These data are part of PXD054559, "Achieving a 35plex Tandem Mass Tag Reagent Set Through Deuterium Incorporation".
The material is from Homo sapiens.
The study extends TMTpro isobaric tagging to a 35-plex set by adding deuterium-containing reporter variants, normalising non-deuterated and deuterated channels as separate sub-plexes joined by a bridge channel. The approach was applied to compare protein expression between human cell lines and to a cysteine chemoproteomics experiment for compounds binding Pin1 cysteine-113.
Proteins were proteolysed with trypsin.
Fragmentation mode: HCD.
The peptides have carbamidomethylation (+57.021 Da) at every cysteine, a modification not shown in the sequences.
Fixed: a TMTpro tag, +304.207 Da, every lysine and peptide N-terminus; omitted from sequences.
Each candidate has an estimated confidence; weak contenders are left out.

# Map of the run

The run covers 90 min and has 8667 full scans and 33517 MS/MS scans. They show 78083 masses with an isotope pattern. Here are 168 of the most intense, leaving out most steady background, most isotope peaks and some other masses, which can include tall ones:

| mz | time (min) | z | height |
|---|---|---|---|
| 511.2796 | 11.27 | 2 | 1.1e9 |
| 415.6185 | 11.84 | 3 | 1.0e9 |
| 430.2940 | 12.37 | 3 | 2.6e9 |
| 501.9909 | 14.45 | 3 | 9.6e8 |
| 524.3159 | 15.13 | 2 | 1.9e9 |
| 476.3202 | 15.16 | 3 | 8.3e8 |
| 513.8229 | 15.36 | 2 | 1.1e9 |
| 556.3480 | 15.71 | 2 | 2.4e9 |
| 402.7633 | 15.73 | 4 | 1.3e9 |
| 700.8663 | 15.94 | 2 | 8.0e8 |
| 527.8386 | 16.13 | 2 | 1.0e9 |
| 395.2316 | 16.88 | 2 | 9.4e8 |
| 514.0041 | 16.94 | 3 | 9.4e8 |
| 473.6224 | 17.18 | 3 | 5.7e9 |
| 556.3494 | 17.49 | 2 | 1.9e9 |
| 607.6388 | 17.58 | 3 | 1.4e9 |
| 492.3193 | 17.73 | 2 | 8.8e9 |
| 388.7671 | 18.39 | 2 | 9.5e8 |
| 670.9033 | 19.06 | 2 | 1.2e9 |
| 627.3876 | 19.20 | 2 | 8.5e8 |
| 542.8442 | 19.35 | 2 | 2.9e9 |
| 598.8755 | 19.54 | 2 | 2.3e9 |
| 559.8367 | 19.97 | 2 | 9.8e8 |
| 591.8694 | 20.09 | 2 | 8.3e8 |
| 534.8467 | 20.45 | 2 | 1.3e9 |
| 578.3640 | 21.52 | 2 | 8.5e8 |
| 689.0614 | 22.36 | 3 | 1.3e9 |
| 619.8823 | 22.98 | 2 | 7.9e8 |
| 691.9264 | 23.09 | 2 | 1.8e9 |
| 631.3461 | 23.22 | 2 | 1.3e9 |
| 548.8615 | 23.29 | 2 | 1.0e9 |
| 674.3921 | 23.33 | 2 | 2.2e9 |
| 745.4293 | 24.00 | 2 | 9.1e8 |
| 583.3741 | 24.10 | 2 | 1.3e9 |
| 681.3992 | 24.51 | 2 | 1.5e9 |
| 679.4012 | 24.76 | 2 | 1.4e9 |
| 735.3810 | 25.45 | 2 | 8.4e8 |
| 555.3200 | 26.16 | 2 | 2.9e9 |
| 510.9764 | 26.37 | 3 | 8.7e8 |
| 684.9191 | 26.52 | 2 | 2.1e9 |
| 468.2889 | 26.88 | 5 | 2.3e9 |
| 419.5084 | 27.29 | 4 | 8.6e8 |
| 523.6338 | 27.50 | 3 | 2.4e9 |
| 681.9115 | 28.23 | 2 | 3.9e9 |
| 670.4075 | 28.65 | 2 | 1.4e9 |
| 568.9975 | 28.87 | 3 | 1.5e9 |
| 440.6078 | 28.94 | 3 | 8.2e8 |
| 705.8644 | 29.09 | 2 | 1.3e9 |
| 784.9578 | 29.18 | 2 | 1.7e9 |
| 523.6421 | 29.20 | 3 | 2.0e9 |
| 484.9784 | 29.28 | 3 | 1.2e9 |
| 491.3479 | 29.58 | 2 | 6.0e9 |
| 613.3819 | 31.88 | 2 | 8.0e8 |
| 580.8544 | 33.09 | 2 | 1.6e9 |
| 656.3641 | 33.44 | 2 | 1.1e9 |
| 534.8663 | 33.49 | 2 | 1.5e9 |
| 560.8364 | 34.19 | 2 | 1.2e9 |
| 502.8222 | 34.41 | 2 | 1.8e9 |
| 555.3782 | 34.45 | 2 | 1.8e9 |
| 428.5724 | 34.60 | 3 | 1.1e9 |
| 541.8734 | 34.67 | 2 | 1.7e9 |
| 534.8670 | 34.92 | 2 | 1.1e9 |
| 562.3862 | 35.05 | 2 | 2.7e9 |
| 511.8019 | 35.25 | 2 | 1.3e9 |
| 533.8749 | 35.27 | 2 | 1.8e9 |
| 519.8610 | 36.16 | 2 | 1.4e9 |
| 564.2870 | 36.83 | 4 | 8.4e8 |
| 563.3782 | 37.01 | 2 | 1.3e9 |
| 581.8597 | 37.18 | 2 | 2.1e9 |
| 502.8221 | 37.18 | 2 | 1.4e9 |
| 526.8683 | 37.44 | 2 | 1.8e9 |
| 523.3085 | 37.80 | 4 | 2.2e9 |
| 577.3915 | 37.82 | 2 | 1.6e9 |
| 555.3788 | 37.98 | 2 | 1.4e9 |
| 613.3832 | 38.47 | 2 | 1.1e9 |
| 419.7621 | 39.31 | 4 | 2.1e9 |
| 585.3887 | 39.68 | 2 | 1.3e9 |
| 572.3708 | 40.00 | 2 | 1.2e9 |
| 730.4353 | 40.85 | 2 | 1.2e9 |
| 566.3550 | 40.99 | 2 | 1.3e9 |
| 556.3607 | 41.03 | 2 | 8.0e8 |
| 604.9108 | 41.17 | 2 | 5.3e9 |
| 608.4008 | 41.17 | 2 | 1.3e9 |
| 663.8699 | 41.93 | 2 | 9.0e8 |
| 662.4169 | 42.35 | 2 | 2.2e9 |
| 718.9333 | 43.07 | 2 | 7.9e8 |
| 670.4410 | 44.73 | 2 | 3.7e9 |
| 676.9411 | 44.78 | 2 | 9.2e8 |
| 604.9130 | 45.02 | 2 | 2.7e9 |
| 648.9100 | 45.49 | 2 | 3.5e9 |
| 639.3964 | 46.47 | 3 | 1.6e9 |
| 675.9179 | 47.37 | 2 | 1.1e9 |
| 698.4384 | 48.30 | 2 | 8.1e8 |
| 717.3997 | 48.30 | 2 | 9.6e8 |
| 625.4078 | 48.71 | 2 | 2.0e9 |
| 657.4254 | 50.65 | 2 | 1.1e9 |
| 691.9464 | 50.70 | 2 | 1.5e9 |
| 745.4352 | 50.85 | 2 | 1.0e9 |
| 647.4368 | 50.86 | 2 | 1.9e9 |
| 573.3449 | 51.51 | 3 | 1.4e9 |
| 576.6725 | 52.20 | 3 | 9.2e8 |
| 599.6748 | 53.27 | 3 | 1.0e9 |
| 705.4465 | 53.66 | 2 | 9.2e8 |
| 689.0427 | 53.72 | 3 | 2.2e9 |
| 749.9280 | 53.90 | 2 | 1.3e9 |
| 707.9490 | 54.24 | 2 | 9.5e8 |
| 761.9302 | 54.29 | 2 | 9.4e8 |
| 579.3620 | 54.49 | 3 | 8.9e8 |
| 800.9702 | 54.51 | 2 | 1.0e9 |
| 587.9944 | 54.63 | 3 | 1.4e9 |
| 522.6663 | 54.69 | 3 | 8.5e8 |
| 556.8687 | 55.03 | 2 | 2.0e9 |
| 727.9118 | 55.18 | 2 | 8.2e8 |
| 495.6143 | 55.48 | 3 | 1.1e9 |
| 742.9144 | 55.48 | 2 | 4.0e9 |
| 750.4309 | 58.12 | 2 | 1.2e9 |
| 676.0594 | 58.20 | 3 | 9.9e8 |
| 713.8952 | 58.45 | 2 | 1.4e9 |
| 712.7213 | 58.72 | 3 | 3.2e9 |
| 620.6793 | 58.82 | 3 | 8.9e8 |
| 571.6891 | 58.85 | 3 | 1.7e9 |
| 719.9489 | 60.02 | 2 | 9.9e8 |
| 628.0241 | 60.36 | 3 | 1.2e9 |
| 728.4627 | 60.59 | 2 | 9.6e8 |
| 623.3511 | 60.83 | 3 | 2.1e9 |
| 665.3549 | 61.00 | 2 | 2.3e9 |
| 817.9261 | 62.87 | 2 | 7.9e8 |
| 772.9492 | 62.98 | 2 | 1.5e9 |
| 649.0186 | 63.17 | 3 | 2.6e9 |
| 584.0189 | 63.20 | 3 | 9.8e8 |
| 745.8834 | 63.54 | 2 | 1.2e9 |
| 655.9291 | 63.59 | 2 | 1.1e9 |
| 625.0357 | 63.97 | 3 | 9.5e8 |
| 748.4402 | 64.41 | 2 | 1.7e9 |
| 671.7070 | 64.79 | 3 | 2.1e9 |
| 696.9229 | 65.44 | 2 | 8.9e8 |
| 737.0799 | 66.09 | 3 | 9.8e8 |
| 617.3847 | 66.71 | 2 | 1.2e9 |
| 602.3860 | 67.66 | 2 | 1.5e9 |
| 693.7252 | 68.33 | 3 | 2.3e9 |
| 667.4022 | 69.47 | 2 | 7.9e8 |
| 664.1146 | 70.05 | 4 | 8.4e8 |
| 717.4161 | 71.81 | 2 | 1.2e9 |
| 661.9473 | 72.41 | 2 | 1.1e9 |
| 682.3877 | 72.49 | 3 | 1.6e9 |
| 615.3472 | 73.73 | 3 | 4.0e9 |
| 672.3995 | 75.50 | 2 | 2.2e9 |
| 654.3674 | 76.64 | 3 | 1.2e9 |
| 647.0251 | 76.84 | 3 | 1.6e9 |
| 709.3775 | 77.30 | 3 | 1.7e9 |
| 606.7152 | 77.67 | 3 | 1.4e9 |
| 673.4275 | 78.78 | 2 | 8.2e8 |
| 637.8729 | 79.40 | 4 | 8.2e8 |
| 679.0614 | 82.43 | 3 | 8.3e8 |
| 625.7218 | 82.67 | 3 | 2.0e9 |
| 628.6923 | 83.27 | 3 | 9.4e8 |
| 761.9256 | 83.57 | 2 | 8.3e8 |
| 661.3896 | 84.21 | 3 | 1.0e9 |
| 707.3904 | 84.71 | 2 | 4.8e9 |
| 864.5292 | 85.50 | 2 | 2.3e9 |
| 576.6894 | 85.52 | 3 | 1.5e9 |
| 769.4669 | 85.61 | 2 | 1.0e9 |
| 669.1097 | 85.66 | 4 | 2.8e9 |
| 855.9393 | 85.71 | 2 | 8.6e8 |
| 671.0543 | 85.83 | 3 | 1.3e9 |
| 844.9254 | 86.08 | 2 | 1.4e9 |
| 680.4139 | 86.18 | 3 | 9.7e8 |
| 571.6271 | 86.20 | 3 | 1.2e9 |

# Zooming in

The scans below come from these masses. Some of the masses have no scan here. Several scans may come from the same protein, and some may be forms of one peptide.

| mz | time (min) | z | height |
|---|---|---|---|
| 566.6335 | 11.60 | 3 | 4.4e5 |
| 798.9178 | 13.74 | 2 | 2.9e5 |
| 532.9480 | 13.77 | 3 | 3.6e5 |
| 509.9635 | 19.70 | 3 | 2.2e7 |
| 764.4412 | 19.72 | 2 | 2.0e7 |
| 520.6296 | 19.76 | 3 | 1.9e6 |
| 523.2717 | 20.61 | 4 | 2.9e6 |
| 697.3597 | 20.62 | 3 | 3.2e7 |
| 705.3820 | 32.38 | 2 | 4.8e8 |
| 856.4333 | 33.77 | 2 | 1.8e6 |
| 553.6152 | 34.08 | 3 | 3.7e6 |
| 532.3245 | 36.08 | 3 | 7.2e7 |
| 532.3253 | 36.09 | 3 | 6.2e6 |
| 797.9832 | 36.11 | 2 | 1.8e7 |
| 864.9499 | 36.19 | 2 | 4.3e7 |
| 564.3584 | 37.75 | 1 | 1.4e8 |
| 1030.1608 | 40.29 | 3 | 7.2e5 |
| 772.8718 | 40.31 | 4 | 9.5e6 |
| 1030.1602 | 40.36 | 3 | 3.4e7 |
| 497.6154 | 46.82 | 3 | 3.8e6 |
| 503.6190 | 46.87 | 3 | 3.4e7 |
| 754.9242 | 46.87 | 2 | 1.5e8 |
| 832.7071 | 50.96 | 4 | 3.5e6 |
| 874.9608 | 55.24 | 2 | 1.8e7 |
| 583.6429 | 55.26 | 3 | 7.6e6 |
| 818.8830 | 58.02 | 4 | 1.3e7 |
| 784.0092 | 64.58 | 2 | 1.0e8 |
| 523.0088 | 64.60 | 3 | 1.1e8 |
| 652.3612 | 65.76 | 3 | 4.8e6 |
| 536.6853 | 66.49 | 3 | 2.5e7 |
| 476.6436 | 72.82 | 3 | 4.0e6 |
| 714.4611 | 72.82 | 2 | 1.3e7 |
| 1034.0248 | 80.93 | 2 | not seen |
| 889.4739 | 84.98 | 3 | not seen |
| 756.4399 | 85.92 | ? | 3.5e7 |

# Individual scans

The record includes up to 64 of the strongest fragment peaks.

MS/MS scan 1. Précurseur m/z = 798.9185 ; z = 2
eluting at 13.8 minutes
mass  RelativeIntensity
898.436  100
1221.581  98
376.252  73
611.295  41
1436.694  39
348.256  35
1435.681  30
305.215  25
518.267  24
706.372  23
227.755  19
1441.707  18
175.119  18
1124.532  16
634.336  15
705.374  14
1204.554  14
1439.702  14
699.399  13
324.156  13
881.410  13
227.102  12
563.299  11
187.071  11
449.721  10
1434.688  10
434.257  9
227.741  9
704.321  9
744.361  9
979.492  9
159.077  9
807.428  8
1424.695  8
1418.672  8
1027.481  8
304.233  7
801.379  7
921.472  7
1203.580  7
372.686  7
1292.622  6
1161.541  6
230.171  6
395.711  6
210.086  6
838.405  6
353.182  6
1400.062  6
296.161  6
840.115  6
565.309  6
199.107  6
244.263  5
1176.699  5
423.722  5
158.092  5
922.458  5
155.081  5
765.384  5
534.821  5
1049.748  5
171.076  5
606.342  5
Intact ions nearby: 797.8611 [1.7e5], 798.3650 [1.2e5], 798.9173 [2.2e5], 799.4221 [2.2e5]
Annotated peaks:
- internal PG, 155.081
- y(1)-NH3, 158.092
- y(1), 175.119
- internal PE-CO, 199.107
- internal PE, 227.102
- whole tag, 305.215
- y(6)^2, 324.156
- a(1), 348.256
- y(7)^2, 372.686
- b(1), 376.252
- y(9)^2, 449.721
- y(5), 518.267
- y(12)^2, 611.295
- b(4), 699.399
- y(7), 744.361
- y(8), 801.379
- y(9)-NH3, 881.410
- y(9), 898.436
- y(10), 1027.481
- y(11), 1124.532
- y(12)-H2O, 1203.580
- y(12)-NH3, 1204.554
- y(12), 1221.581
Candidates, best first:
1. APPEPGPESGQAR (0.99)

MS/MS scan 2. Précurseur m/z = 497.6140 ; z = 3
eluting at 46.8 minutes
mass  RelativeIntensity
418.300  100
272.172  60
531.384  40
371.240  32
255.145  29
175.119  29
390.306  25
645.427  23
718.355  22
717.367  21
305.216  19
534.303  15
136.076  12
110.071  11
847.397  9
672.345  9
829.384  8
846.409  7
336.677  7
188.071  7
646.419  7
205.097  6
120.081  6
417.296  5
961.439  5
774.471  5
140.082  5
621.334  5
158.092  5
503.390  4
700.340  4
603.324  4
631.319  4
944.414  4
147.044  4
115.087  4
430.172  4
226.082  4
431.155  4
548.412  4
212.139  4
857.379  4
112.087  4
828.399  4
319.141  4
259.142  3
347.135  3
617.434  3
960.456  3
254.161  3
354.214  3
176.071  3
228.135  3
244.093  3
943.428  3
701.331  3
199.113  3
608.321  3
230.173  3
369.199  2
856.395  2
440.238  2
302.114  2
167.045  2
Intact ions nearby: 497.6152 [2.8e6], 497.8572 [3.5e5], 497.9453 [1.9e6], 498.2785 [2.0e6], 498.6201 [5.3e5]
Annotated peaks:
- imm R-NH3, 112.087
- imm Y, 136.076
- y(1)-NH3, 158.092
- y(1), 175.119
- internal NE-H2O, 226.082
- internal LN, 228.135
- internal NE, 244.093
- y(2)-H2O, 254.161
- y(2)-NH3, 255.145
- y(4)-NH3^2, 259.142
- y(2), 272.172
- whole tag, 305.216
- internal NS(-h2o)Y, 347.135
- y(3)-NH3, 354.214
- y(3), 371.240
- a(1), 390.306
- b(1), 418.300
- a(2), 503.390
- b(2), 531.384
- y(4), 534.303
- y(5), 603.324
- a(3), 617.434
- b(3), 645.427
- y(6)-NH3, 700.340
- y(6), 717.367
- b(4), 774.471
- y(7)-H2O, 828.399
- y(7)-NH3, 829.384
- y(7), 846.409
- y(8)-NH3, 943.428
- y(8), 960.456
Candidates, best first:
1. LLNENS(-h2o)YVPR (0.80)

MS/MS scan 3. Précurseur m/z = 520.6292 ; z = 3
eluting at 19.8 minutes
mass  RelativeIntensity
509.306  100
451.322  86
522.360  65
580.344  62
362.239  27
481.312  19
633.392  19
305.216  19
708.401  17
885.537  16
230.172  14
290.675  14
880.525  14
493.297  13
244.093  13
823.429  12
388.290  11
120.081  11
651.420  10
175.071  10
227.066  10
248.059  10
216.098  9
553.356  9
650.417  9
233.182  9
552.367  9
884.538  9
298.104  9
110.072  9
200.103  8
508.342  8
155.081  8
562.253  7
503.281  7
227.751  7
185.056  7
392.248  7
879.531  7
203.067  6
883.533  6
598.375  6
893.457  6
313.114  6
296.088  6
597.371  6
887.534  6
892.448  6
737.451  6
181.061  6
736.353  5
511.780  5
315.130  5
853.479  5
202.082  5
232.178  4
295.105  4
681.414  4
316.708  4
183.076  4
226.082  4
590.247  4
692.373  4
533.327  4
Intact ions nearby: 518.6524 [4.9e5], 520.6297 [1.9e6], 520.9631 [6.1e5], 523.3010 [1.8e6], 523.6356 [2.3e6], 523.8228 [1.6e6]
Annotated peaks:
- imm F, 120.081
- internal DS-CO, 175.071
- internal DS-H2O, 185.056
- internal AQ, 200.103
- internal DS, 203.067
- internal SQ, 216.098
- internal QD, 244.093
- whole tag, 305.216
- internal AQD, 315.130
- b(1), 362.239
- y(1), 451.322
- a(2), 481.312
- b(2), 509.306
- y(2), 522.360
- b(3), 580.344
- y(3)-NH3, 633.392
- y(3), 650.417
- b(4), 708.401
- y(4), 737.451
- b(5), 823.429
- b(6)-H2O, 892.448
- b(6)-H2O M+1, 893.457
Candidates, best first:
1. GFAQDSQAK (0.99)

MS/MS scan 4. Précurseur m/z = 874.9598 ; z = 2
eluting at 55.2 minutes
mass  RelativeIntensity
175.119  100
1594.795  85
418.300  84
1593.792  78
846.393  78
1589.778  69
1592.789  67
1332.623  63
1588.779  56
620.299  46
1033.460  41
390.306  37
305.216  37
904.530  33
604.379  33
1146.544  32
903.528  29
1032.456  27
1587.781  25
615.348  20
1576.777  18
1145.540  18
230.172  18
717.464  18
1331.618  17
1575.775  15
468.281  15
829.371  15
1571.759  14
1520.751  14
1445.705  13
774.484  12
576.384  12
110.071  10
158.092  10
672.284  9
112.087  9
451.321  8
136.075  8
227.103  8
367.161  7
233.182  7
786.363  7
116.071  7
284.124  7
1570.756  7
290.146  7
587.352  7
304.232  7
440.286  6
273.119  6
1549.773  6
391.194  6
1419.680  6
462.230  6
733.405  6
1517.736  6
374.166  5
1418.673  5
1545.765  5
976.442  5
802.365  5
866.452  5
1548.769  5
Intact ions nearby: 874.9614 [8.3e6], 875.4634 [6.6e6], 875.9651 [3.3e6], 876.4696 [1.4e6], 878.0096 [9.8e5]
Annotated peaks:
- imm R-NH3, 112.087
- y(1)-NH3, 158.092
- y(1), 175.119
- y(2)-NH3, 273.119
- internal GEP, 284.124
- y(2), 290.146
- whole tag, 305.216
- y(3)-NH3, 374.166
- a(1), 390.306
- y(3), 391.194
- b(1), 418.300
- y(4), 462.230
- a(2), 576.384
- b(2), 604.379
- y(6), 620.299
- b(3), 717.464
- b(4), 774.484
- y(8)-NH3, 829.371
- y(8), 846.393
- precursor-NH3^2, 866.452
- b(5), 903.528
- b(5) M+1, 904.530
- y(10), 1032.456
- y(11), 1145.540
- y(12), 1331.618
Candidates, best first:
1. LWLGEPEGTATDR (0.99)

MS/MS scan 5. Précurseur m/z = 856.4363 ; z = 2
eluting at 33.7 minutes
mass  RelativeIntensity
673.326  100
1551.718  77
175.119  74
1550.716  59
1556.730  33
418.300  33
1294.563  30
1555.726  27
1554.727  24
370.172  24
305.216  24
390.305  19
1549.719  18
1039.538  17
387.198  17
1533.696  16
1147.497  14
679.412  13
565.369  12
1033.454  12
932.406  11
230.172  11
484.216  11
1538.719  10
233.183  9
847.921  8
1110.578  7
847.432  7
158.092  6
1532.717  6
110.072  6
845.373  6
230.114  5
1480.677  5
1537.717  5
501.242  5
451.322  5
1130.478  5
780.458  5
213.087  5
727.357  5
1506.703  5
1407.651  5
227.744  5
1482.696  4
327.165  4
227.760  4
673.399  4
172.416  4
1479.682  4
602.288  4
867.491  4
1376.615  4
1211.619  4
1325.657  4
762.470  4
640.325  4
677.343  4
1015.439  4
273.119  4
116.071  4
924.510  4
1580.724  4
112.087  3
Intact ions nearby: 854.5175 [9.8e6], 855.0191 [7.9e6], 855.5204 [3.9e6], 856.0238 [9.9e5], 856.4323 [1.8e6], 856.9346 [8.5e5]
Annotated peaks:
- imm R-NH3, 112.087
- y(1)-NH3, 158.092
- y(1), 175.119
- internal PD, 213.087
- y(2)-NH3, 273.119
- whole tag, 305.216
- y(3)-NH3, 370.172
- y(3), 387.198
- a(1), 390.305
- b(1), 418.300
- y(4)-NH3, 484.216
- y(4), 501.242
- b(2), 565.369
- y(5), 602.288
- y(6), 673.326
- b(3), 679.412
- b(4), 780.458
- y(8), 845.373
- precursor-H2O^2, 847.432
- precursor-NH3^2, 847.921
- b(5), 867.491
- b(6), 924.510
- y(9), 932.406
- y(10)-H2O, 1015.439
- y(10), 1033.454
- b(7), 1039.538
- b(8), 1110.578
- y(11)-NH3, 1130.478
- y(11), 1147.497
- b(9), 1211.619
- y(12), 1294.563
- b(10), 1325.657
Candidates, best first:
1. LFNTSGDATNPDR (0.99)

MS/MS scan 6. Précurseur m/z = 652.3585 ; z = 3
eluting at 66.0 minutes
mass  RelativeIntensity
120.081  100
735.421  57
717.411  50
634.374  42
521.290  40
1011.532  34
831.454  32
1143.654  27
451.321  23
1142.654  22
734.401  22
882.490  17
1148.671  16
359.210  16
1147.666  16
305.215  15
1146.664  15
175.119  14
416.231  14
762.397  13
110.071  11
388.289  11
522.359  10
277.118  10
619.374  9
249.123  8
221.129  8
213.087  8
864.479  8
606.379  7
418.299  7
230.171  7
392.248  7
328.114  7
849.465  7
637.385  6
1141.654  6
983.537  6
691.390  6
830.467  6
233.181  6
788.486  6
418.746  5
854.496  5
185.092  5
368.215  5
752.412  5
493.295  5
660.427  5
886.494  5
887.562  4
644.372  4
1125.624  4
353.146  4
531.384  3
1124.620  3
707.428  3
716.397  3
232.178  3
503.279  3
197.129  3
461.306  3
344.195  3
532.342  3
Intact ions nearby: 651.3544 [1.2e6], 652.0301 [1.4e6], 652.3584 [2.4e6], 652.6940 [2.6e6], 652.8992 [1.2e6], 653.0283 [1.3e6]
Annotated peaks: none
Candidates, best first: unknown

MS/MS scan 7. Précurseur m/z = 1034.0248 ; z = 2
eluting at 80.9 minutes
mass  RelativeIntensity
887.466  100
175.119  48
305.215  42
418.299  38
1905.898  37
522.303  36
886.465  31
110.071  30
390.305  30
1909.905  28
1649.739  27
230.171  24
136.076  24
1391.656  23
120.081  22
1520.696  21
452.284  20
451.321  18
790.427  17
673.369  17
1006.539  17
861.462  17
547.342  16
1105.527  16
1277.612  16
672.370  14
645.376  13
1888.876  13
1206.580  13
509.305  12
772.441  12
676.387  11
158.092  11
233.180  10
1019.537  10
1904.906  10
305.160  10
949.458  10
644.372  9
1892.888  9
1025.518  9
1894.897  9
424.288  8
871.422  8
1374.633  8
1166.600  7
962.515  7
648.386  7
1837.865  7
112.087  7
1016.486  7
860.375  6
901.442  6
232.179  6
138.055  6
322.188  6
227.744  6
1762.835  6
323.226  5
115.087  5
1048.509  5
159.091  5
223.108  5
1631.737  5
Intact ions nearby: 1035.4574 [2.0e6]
Annotated peaks:
- imm R-NH3, 112.087
- imm F, 120.081
- imm Y, 136.076
- y(1)-NH3, 158.092
- y(1), 175.119
- y(2)-NH3, 305.160
- whole tag, 305.215
- y(2), 322.188
- a(1), 390.305
- b(1), 418.299
- y(4), 522.303
- b(2), 547.342
- a(3), 648.386
- b(3), 676.387
- b(4), 790.427
- b(5), 861.462
- y(7), 901.442
- b(6), 962.515
- b(7), 1019.537
- precursor-NH3^2, 1025.518
- y(8), 1048.509
- y(9), 1105.527
- b(8), 1166.600
- y(10), 1206.580
- y(11), 1277.612
- y(12)-NH3, 1374.633
- y(12), 1391.656
- y(13), 1520.696
- y(14)-H2O, 1631.737
- y(14), 1649.739
Candidates, best first:
1. IEENATGFSYESLFR (0.99)

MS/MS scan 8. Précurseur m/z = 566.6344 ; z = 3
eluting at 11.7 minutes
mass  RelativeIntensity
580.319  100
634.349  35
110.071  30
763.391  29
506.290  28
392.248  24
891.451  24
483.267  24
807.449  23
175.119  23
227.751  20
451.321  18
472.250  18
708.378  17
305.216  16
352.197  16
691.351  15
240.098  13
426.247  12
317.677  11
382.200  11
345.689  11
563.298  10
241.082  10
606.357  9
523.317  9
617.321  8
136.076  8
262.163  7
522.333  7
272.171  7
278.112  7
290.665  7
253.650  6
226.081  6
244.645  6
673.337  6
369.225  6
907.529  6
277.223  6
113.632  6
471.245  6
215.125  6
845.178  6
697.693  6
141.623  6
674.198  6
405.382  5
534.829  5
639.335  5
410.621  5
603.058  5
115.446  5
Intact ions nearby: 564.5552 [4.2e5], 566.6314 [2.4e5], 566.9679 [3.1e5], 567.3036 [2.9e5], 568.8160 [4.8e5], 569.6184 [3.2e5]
Annotated peaks:
- y(1), 175.119
- y(2), 272.171
- y(6)^2, 290.665
- whole tag, 305.216
- y(3)-NH3, 352.197
- y(3), 369.225
- b(1), 392.248
- y(4), 426.247
- y(5), 483.267
- b(2), 506.290
- y(6)-NH3, 563.298
- y(6), 580.319
- a(3), 606.357
- b(3)-NH3, 617.321
- b(3), 634.349
- y(7)-NH3, 691.351
- y(7), 708.378
- b(4), 763.391
- y(8), 807.449
- b(5), 891.451
Candidates, best first:
1. SNQEQVQPGGPPR (0.99)

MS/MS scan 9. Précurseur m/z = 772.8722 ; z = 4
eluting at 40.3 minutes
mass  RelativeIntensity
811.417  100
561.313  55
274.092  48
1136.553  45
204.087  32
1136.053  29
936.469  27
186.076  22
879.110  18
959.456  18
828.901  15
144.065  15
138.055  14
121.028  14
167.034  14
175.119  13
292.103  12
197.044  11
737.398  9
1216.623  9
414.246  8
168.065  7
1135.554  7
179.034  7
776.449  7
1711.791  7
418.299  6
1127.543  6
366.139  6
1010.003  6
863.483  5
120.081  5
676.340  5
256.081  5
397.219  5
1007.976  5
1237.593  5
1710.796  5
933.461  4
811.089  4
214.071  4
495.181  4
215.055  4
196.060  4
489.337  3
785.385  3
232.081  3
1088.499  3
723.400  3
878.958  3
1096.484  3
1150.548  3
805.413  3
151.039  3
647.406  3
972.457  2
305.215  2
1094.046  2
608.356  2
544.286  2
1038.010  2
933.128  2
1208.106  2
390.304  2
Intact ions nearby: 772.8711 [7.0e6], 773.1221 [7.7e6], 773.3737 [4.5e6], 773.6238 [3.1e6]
Annotated peaks:
- imm F, 120.081
- HexNAc fragment, 138.055
- HexNAc fragment, 144.065
- HexNAc-2H2O, 168.065
- y(1), 175.119
- HexNAc-H2O, 186.076
- HexNAc, 204.087
- NeuAc-H2O, 274.092
- NeuAc, 292.103
- whole tag, 305.215
- HexHexNAc, 366.139
- a(1), 390.304
- y(4)-NH3, 397.219
- y(4), 414.246
- b(1), 418.299
- b(2), 489.337
- y(5)-NH3, 544.286
- y(5), 561.313
- b(9)^2, 608.356
- b(4), 647.406
- y(6), 676.340
- b(11)^2, 737.398
- b(5), 776.449
- y(14)^2, 785.385
- Y0^3, 811.417
- y(15)^2, 828.901
- b(6), 863.483
- b(14)^2, 878.958
- Y1^3, 879.110
- b(15)^2, 936.469
- y(9), 959.456
- y(18)^2, 972.457
- y(19)^2, 1007.976
- b(16)^2, 1010.003
- y(10), 1088.499
- b(18)^2, 1094.046
- Y0^2, 1216.623
Candidates, best first:
1. LAGTESPVREEPGEDFPAAR and O-linked sugar of composition HexNAc1Hex1NeuAc1 (+656.228 Da), position not fixed by the fragments (0.90)

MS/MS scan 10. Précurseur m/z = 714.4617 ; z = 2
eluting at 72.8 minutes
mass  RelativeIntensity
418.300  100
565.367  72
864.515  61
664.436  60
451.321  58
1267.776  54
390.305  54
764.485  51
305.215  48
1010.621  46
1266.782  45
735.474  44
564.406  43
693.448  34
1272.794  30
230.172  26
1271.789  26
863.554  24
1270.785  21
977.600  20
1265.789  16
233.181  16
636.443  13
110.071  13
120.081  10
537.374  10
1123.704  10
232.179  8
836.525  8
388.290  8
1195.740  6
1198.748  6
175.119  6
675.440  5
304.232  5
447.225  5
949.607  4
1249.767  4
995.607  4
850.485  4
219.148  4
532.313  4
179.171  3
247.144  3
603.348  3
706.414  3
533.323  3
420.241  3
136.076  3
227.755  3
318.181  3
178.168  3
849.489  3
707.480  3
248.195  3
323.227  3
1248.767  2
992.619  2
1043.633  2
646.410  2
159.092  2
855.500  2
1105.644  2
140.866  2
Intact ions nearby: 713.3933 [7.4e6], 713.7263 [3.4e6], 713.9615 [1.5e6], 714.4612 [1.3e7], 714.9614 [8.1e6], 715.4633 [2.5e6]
Annotated peaks:
- imm F, 120.081
- internal FV-CO, 219.148
- internal FV, 247.144
- whole tag, 305.215
- internal FVA, 318.181
- a(1), 390.305
- b(1), 418.300
- internal FVAE, 447.225
- y(1), 451.321
- a(2), 537.374
- y(2), 564.406
- b(2), 565.367
- a(3), 636.443
- b(3), 664.436
- y(3)-H2O, 675.440
- y(3), 693.448
- a(4), 707.480
- b(4), 735.474
- y(4), 764.485
- a(5), 836.525
- y(5), 863.554
- b(5), 864.515
- a(6), 949.607
- b(6), 977.600
- y(6)-H2O, 992.619
- y(6), 1010.621
Candidates, best first:
1. IFVAELK (0.99)

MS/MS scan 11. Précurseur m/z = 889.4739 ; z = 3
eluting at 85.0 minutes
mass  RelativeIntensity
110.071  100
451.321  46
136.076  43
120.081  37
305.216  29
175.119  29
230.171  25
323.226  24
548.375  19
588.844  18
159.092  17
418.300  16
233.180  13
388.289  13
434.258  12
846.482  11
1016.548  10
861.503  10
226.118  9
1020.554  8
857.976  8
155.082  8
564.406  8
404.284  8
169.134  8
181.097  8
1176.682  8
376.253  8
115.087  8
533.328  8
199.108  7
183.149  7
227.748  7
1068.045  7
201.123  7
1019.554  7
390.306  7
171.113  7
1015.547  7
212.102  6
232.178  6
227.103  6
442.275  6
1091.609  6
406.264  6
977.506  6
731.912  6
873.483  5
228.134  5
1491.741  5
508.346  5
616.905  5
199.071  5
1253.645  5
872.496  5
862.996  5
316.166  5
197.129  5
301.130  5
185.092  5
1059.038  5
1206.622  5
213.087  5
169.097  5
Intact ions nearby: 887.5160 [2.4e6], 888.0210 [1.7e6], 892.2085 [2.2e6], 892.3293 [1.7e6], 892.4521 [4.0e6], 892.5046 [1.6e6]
Annotated peaks:
- imm F, 120.081
- imm W, 159.092
- whole tag, 305.216
- a(1), 406.264
- b(1), 434.258
- y(1), 451.321
- b(2), 533.328
- y(2), 548.375
- y(7)^2, 588.844
- b(5), 977.506
- y(15)-NH3^2, 1059.038
- y(7), 1176.682
Candidates, best first:
1. EVWEELDGLDPNRFNPK (0.75)

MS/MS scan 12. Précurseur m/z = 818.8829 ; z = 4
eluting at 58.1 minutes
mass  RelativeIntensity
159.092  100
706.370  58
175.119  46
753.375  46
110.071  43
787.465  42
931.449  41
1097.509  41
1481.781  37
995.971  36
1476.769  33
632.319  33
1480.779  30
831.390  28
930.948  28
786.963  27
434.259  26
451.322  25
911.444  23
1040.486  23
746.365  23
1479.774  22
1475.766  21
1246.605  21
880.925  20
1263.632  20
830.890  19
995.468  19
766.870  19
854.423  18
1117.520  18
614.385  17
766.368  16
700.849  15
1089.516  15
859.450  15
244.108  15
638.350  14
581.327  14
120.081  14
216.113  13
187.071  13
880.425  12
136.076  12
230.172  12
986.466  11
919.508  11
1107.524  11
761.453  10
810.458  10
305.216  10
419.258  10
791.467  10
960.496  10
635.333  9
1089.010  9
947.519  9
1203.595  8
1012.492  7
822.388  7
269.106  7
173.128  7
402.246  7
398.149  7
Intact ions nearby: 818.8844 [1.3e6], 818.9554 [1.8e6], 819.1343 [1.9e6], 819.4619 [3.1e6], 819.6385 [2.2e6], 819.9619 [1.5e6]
Annotated peaks:
- imm H, 110.071
- imm F, 120.081
- imm Y, 136.076
- imm W, 159.092
- y(1), 175.119
- internal GE, 187.071
- internal GW-CO, 216.113
- internal GW, 244.108
- internal MH, 269.106
- whole tag, 305.216
- internal EMH, 398.149
- b(1), 434.259
- b(2), 581.327
- y(10)^2, 632.319
- b(3), 638.350
- y(11)^2, 700.849
- b(4), 753.375
- y(12)^2, 766.368
- y(12)^2 M+1, 766.870
- y(13)^2, 830.890
- y(13)^2 M+1, 831.390
- b(5), 854.423
- y(14)^2, 880.425
- y(14)^2 M+1, 880.925
- b(6), 911.444
- y(15)^2, 930.948
- y(15)^2 M+1, 931.449
- y(16)-H2O^2, 986.466
- y(16)^2, 995.468
- y(16)^2 M+1, 995.971
- a(7), 1012.492
- b(7), 1040.486
- b(8), 1097.509
- y(10)-NH3, 1246.605
- y(10), 1263.632
Candidates, best first:
1. EFGDTGEGWETVEMHPAYTEEELRR (0.99)

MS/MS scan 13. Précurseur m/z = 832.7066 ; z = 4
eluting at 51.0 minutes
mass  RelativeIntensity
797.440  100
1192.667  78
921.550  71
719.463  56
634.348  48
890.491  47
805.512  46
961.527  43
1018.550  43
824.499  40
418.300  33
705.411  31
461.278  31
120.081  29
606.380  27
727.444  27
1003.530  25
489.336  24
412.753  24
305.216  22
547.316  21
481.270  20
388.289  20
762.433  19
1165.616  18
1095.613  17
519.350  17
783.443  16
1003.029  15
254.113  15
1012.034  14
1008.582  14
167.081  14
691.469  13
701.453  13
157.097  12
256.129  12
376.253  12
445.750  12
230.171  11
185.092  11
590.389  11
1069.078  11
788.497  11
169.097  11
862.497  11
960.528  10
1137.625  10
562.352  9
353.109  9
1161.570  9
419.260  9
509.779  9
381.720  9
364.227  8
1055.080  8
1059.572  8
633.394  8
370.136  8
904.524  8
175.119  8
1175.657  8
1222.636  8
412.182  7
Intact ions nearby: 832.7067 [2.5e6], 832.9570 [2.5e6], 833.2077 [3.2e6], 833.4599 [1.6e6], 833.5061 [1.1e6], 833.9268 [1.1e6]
Annotated peaks:
- internal SP-CO, 157.097
- internal SP-H2O, 167.081
- internal PA, 169.097
- y(1), 175.119
- internal SP, 185.092
- internal PAS, 256.129
- whole tag, 305.216
- y(6)^2, 364.227
- y(7)^2, 412.753
- b(1), 419.260
- y(8)^2, 461.278
- b(2), 547.316
- internal EK, 562.352
- b(3), 634.348
- y(6), 727.444
- internal EAEK, 762.433
- b(9)^2, 797.440
- y(7), 824.499
- y(8)-NH3, 904.524
- y(8), 921.550
- internal PTEAEK, 960.528
- b(14)-H2O^2, 1003.029
- b(14)-H2O^2 M+1, 1003.530
- y(9), 1008.582
- b(14)^2, 1012.034
- b(15)-H2O^2, 1059.572
- y(10), 1095.613
- b(8), 1161.570
- y(11), 1192.667
Candidates, best first:
1. NQSPTEAEKPASSSLPSSPPPQLLTR (0.99)

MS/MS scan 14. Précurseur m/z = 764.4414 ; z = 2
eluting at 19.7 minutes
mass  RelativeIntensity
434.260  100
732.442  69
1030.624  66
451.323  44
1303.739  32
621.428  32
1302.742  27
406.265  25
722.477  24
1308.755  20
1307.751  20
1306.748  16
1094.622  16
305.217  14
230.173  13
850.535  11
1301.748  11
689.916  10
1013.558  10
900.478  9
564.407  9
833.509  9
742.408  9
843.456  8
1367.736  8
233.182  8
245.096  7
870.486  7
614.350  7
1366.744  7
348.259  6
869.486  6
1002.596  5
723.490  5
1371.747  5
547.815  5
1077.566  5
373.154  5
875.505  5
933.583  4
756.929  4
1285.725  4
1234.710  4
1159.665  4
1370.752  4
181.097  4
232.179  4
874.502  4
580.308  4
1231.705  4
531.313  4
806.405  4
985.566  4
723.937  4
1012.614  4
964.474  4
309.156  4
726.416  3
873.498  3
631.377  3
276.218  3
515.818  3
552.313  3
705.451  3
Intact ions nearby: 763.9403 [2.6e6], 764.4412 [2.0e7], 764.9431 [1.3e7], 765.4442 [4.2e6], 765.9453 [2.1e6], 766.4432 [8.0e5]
Annotated peaks:
- whole tag, 305.217
- internal PM(ox)Q, 373.154
- a(1), 406.265
- b(1), 434.260
- y(1), 451.323
- y(7)-CH4SO^2, 515.818
- b(2), 531.313
- y(7)^2, 547.815
- y(2), 564.407
- b(3)-CH4SO, 614.350
- y(3), 621.428
- y(4)-NH3, 705.451
- y(4), 722.477
- precursor-CH4SO^2, 732.442
- b(4)-CH4SO, 742.408
- b(4), 806.405
- y(5)-NH3, 833.509
- b(5)-CH4SO, 843.456
- y(5), 850.535
- b(6)-CH4SO, 900.478
- b(6), 964.474
- b(7)-CH4SO, 1013.558
- y(7)-CH4SO, 1030.624
- b(7), 1077.566
- y(7), 1094.622
Candidates, best first:
1. EPM(ox)QTGIK (0.99)

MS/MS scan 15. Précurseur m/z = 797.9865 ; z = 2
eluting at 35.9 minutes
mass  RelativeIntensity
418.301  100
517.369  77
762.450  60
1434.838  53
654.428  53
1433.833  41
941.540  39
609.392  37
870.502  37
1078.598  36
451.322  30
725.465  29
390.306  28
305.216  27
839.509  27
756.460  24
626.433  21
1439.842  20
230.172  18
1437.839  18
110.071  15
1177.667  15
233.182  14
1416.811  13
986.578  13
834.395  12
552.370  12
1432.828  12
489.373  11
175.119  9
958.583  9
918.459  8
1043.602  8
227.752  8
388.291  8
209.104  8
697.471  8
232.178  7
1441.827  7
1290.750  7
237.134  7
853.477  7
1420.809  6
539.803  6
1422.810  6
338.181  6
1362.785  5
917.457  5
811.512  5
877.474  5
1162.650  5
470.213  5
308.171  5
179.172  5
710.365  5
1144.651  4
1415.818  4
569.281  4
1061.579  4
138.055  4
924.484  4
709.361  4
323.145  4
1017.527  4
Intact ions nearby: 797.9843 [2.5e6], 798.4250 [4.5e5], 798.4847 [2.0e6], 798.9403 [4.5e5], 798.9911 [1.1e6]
Annotated peaks:
- imm H, 110.071
- internal HA, 209.104
- internal VH, 237.134
- whole tag, 305.216
- internal VHA, 308.171
- internal HAN, 323.145
- a(1), 390.306
- b(1), 418.301
- y(1), 451.322
- internal HANF, 470.213
- a(2), 489.373
- b(2), 517.369
- y(7)^2, 539.803
- y(2), 552.370
- y(3), 609.392
- a(3), 626.433
- b(3), 654.428
- a(4), 697.471
- b(4), 725.465
- y(4), 756.460
- a(5), 811.512
- b(5), 839.509
- y(5)-NH3, 853.477
- y(5), 870.502
- y(6), 941.540
- a(6), 958.583
- b(6), 986.578
- b(7), 1043.602
- y(7)-NH3, 1061.579
- y(7), 1078.598
- b(8), 1144.651
- y(8), 1177.667
Candidates, best first:
1. LVHANFGTK (0.99)

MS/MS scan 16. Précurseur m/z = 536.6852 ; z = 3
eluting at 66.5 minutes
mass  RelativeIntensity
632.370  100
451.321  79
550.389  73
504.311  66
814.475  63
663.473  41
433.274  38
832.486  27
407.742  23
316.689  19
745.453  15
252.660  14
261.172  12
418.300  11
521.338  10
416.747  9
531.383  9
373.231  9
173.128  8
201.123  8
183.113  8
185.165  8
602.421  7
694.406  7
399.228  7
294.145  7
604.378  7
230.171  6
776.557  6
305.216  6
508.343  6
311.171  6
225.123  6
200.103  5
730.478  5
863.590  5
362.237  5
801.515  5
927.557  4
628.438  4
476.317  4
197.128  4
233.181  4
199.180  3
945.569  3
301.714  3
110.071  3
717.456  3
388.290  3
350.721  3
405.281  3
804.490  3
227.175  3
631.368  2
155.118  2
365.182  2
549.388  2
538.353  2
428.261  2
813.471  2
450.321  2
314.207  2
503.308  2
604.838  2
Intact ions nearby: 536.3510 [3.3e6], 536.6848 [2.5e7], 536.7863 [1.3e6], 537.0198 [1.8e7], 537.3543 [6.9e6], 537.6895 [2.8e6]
Annotated peaks:
- internal LS-CO, 173.128
- internal LS-H2O, 183.113
- internal IL-CO, 199.180
- internal AQ, 200.103
- internal LS, 201.123
- internal IL, 227.175
- whole tag, 305.216
- internal LSI, 314.207
- b(1), 362.237
- a(2), 405.281
- b(2), 433.274
- y(1), 451.321
- a(3), 476.317
- b(3), 504.311
- y(2), 550.389
- a(4), 604.378
- b(4), 632.370
- y(3), 663.473
- a(5), 717.456
- b(5), 745.453
- y(4), 776.557
- a(6), 804.490
- b(6)-H2O, 814.475
- b(6), 832.486
- y(5), 863.590
- b(7)-H2O, 927.557
- b(7), 945.569
Candidates, best first:
1. GAAQLSILVK (0.99)

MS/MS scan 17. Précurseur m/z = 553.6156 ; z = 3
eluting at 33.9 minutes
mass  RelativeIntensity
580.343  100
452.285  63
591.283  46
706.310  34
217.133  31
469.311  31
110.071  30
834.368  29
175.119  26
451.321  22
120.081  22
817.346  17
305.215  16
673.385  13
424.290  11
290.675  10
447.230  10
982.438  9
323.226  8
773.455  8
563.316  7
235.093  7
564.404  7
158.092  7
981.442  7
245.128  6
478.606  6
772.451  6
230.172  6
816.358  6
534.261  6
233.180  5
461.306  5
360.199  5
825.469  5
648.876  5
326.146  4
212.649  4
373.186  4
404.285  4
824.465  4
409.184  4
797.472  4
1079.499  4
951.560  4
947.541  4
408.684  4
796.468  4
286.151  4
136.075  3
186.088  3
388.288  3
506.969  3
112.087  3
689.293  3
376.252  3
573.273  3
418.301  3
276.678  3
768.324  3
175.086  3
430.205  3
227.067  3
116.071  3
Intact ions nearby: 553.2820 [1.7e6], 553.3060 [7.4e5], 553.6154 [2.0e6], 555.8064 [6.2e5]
Annotated peaks:
- imm R-NH3, 112.087
- imm F, 120.081
- y(1)-NH3, 158.092
- y(1), 175.119
- internal GQ, 186.088
- internal PF-CO, 217.133
- internal PF, 245.128
- y(2)-NH3, 286.151
- whole tag, 305.215
- y(3), 360.199
- internal QPF, 373.186
- y(8)-H2O^2, 408.684
- y(8)-H2O^2 M+1, 409.184
- a(1), 424.290
- y(4)-NH3, 430.205
- y(4), 447.230
- b(1), 452.285
- y(5), 534.261
- b(2)-NH3, 563.316
- y(6)-H2O, 573.273
- b(2), 580.343
- y(6), 591.283
- y(7), 706.310
- a(4), 796.468
- a(4) M+1, 797.472
- y(8)-H2O, 816.358
- y(8)-NH3, 817.346
- b(4), 824.465
- b(4) M+1, 825.469
- y(8), 834.368
- y(9), 981.442
- y(9) M+1, 982.438
Candidates, best first:
1. FQPFQDGSSGQR picked at isotope +1 (0.99)

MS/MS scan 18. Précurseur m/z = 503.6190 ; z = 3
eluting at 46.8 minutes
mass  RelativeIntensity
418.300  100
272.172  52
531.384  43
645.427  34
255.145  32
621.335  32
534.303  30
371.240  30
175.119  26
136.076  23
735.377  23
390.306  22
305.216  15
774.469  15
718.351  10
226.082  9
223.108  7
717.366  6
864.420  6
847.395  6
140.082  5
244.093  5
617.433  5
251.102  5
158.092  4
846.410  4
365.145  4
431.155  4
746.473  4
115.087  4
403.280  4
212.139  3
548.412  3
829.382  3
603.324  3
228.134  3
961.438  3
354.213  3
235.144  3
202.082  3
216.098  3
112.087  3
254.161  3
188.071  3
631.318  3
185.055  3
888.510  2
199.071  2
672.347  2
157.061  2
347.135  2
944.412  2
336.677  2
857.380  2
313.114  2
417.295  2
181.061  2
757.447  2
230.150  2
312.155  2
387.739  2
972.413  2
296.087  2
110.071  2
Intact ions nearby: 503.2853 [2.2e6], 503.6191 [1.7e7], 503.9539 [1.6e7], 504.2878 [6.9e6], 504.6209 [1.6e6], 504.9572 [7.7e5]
Annotated peaks:
- imm R-NH3, 112.087
- imm Y, 136.076
- y(1)-NH3, 158.092
- y(1), 175.119
- internal NS, 202.082
- internal NE-CO, 216.098
- internal SY-CO, 223.108
- internal NE-H2O, 226.082
- internal LN, 228.134
- internal NE, 244.093
- internal SY, 251.102
- y(2)-H2O, 254.161
- y(2)-NH3, 255.145
- y(2), 272.172
- whole tag, 305.216
- internal NSY-H2O, 347.135
- y(3)-NH3, 354.213
- internal NSY, 365.145
- y(3), 371.240
- a(1), 390.306
- b(1), 418.300
- b(2), 531.384
- y(4), 534.303
- y(5)-H2O, 603.324
- a(3), 617.433
- y(5), 621.335
- b(3), 645.427
- y(6)-H2O, 717.366
- y(6)-NH3, 718.351
- y(6), 735.377
- a(4), 746.473
- b(4)-NH3, 757.447
- b(4), 774.469
- y(7)-H2O, 846.410
- y(7)-NH3, 847.395
- y(7), 864.420
- b(5), 888.510
- y(8)-NH3, 961.438
Candidates, best first:
1. LLNENSYVPR (0.99)

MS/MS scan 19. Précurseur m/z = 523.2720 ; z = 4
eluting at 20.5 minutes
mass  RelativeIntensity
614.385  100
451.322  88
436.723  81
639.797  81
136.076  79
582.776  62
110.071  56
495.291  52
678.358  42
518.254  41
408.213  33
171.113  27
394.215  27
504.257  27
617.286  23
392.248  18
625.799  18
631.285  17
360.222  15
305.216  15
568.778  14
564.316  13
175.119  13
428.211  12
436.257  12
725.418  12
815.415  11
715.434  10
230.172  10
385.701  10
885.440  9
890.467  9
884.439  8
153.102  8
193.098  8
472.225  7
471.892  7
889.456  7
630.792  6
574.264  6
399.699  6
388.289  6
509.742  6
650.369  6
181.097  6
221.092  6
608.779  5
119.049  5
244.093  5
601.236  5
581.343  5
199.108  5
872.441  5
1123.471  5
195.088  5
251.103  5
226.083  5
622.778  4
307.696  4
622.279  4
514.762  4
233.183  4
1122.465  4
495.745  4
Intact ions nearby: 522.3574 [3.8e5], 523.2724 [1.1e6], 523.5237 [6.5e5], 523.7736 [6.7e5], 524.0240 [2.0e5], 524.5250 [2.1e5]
Annotated peaks:
- imm H, 110.071
- imm Y, 136.076
- internal PT-CO, 171.113
- internal PT-H2O, 181.097
- internal GY-CO, 193.098
- internal HG, 195.088
- internal PT, 199.108
- internal GY, 221.092
- internal EN-H2O, 226.083
- internal EN, 244.093
- whole tag, 305.216
- y(2)^2, 307.696
- b(4)-NH3^2, 399.699
- b(4)^2, 408.213
- b(5)-NH3^2, 428.211
- b(1), 436.257
- b(5)^2, 436.723
- y(1), 451.322
- b(6)-NH3^2, 509.742
- b(6)^2, 518.254
- b(2), 564.316
- b(7)-NH3^2, 574.264
- b(7)^2, 582.776
- y(2), 614.385
- b(8)-H2O^2, 630.792
- b(8)-NH3^2, 631.285
- b(8)^2, 639.797
- a(3), 650.369
- b(3), 678.358
- y(3), 715.434
- b(4), 815.415
- b(5), 872.441
Candidates, best first:
1. MQNHGYENPTYK (0.99)

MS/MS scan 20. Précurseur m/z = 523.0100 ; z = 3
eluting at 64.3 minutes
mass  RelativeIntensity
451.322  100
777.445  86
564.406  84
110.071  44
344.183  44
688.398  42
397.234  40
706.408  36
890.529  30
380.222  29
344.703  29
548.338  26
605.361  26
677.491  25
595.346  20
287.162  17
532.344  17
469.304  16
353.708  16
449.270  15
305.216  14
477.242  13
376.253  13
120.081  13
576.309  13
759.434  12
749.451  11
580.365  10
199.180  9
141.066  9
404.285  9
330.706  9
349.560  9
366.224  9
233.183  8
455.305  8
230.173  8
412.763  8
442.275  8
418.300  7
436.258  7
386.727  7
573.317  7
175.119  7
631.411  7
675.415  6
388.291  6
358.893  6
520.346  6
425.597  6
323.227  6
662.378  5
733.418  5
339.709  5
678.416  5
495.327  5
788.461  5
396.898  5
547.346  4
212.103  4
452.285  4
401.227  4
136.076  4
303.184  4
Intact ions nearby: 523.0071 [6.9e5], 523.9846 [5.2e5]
Annotated peaks:
- whole tag, 305.216
- b(2), 449.270
- y(1), 451.322
- a(3), 520.346
- b(3), 548.338
- y(2), 564.406
- b(4), 605.361
- y(3), 677.491
- a(5), 678.416
- b(5)-H2O, 688.398
- b(5), 706.408
- a(6), 749.451
- b(6)-H2O, 759.434
- b(6), 777.445
- b(7), 890.529
Candidates, best first:
1. SGVGTALLLK (0.99)

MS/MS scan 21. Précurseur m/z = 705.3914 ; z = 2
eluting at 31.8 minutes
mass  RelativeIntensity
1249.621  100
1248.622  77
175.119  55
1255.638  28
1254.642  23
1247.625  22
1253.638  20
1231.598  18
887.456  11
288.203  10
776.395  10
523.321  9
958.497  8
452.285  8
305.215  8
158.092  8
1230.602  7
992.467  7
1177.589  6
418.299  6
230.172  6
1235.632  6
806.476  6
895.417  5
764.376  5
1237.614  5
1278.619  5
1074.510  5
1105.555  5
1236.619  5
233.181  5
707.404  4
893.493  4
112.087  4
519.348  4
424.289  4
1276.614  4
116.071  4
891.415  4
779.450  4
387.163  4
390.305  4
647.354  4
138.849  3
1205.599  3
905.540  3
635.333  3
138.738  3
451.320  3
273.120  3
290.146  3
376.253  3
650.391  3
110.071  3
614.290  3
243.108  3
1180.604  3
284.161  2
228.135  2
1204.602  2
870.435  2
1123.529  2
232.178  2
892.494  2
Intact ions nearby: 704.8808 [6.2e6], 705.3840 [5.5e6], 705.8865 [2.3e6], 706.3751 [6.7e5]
Annotated peaks:
- imm R-NH3, 112.087
- y(1)-NH3, 158.092
- y(1), 175.119
- y(2)-NH3, 273.120
- internal PSV, 284.161
- y(2), 290.146
- whole tag, 305.215
- a(1), 424.289
- b(1), 452.285
- b(2), 523.321
- b(4), 707.404
- b(5), 806.476
- y(8)-NH3, 870.435
- y(8), 887.456
- b(6), 905.540
- y(9), 958.497
Candidates, best first:
1. FAPSVVQSDR (0.99)

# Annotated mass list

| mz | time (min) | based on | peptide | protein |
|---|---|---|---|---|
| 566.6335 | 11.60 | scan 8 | SNQEQVQPGGPPR | HELZ2 |
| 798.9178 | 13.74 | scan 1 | APPEPGPESGQAR | C2CD4C |
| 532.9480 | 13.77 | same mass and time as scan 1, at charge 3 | APPEPGPESGQAR | C2CD4C |
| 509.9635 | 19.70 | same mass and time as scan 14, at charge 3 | EPM(ox)QTGIK | ATP5F1A |
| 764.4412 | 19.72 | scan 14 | EPM(ox)QTGIK | ATP5F1A |
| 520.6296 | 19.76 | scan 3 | GFAQDSQAK | C2CD4C |
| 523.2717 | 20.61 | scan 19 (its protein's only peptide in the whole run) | MQNHGYENPTYK | APLP2 (rests on one peptide) |
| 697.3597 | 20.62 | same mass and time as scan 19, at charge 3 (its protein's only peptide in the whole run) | MQNHGYENPTYK | APLP2 (rests on one peptide) |
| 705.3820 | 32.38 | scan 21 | FAPSVVQSDR | HELZ2 |
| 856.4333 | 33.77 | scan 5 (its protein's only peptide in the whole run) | LFNTSGDATNPDR | USP12 (rests on one peptide) |
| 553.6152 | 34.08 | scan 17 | FQPFQDGSSGQR picked at isotope +1 | MMS19 |
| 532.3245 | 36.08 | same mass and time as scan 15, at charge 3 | LVHANFGTK | TFRC |
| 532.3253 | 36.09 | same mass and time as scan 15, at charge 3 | LVHANFGTK | TFRC |
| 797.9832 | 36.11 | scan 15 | LVHANFGTK | TFRC |
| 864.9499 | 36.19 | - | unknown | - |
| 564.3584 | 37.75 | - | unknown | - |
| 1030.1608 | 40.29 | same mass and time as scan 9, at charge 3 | LAGTESPVREEPGEDFPAAR plus O-linked sugar of composition HexNAc1Hex1NeuAc1 (+656.228 Da), site not determined | TFRC |
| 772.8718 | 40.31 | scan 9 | LAGTESPVREEPGEDFPAAR + O-linked sugar of composition HexNAc1Hex1NeuAc1 (+656.228 Da) (site open) | TFRC |
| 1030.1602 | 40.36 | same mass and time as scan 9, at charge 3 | LAGTESPVREEPGEDFPAAR and O-linked sugar of composition HexNAc1Hex1NeuAc1 (+656.228 Da), position not fixed by the fragments | TFRC |
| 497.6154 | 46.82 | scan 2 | LLNENS(-h2o)YVPR (uncertain) | TFRC, if the peptide is right |
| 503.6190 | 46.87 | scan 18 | LLNENSYVPR | TFRC |
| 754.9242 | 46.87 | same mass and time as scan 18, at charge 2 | LLNENSYVPR | TFRC |
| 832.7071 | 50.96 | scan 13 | NQSPTEAEKPASSSLPSSPPPQLLTR | NUP88 |
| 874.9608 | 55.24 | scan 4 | LWLGEPEGTATDR | PEX5 |
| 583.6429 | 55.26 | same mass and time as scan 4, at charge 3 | LWLGEPEGTATDR | PEX5 |
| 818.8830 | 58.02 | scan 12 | EFGDTGEGWETVEMHPAYTEEELRR | NUCB1 |
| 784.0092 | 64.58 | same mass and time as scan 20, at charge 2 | SGVGTALLLK | TFRC |
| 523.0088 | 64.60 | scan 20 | SGVGTALLLK | TFRC |
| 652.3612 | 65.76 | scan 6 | unknown | - |
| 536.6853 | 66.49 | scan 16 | GAAQLSILVK | TUBGCP4 |
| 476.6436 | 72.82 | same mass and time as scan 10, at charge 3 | IFVAELK | HELZ2 |
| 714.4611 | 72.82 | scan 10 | IFVAELK | HELZ2 |
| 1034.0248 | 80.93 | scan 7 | IEENATGFSYESLFR | MITD1 |
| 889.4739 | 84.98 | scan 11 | EVWEELDGLDPNRFNPK (uncertain) | NUCB1, if the peptide is right |
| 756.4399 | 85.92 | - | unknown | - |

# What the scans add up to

- Scans 1 and 3: 2 peptides of C2 calcium-dependent domain-containing protein 4C (C2CD4C, Q8TF44). These scans cover residues 241-249 and 284-296 of its 421 residues.
- Scans 8, 10 and 21: 3 peptides of 3'-5' exoribonuclease HELZ2 (HELZ2, Q9BYK8). These scans cover residues 1473-1479, 1692-1701 and 2441-2453 of its 2896 residues.
- Scans 9, 15, 18 and 20: 4 peptides of Transferrin receptor protein 1 (TFRC, P02786). These scans cover residues 101-120, 146-155, 232-240 and 419-428 of its 760 residues. Scan 2 may belong here too.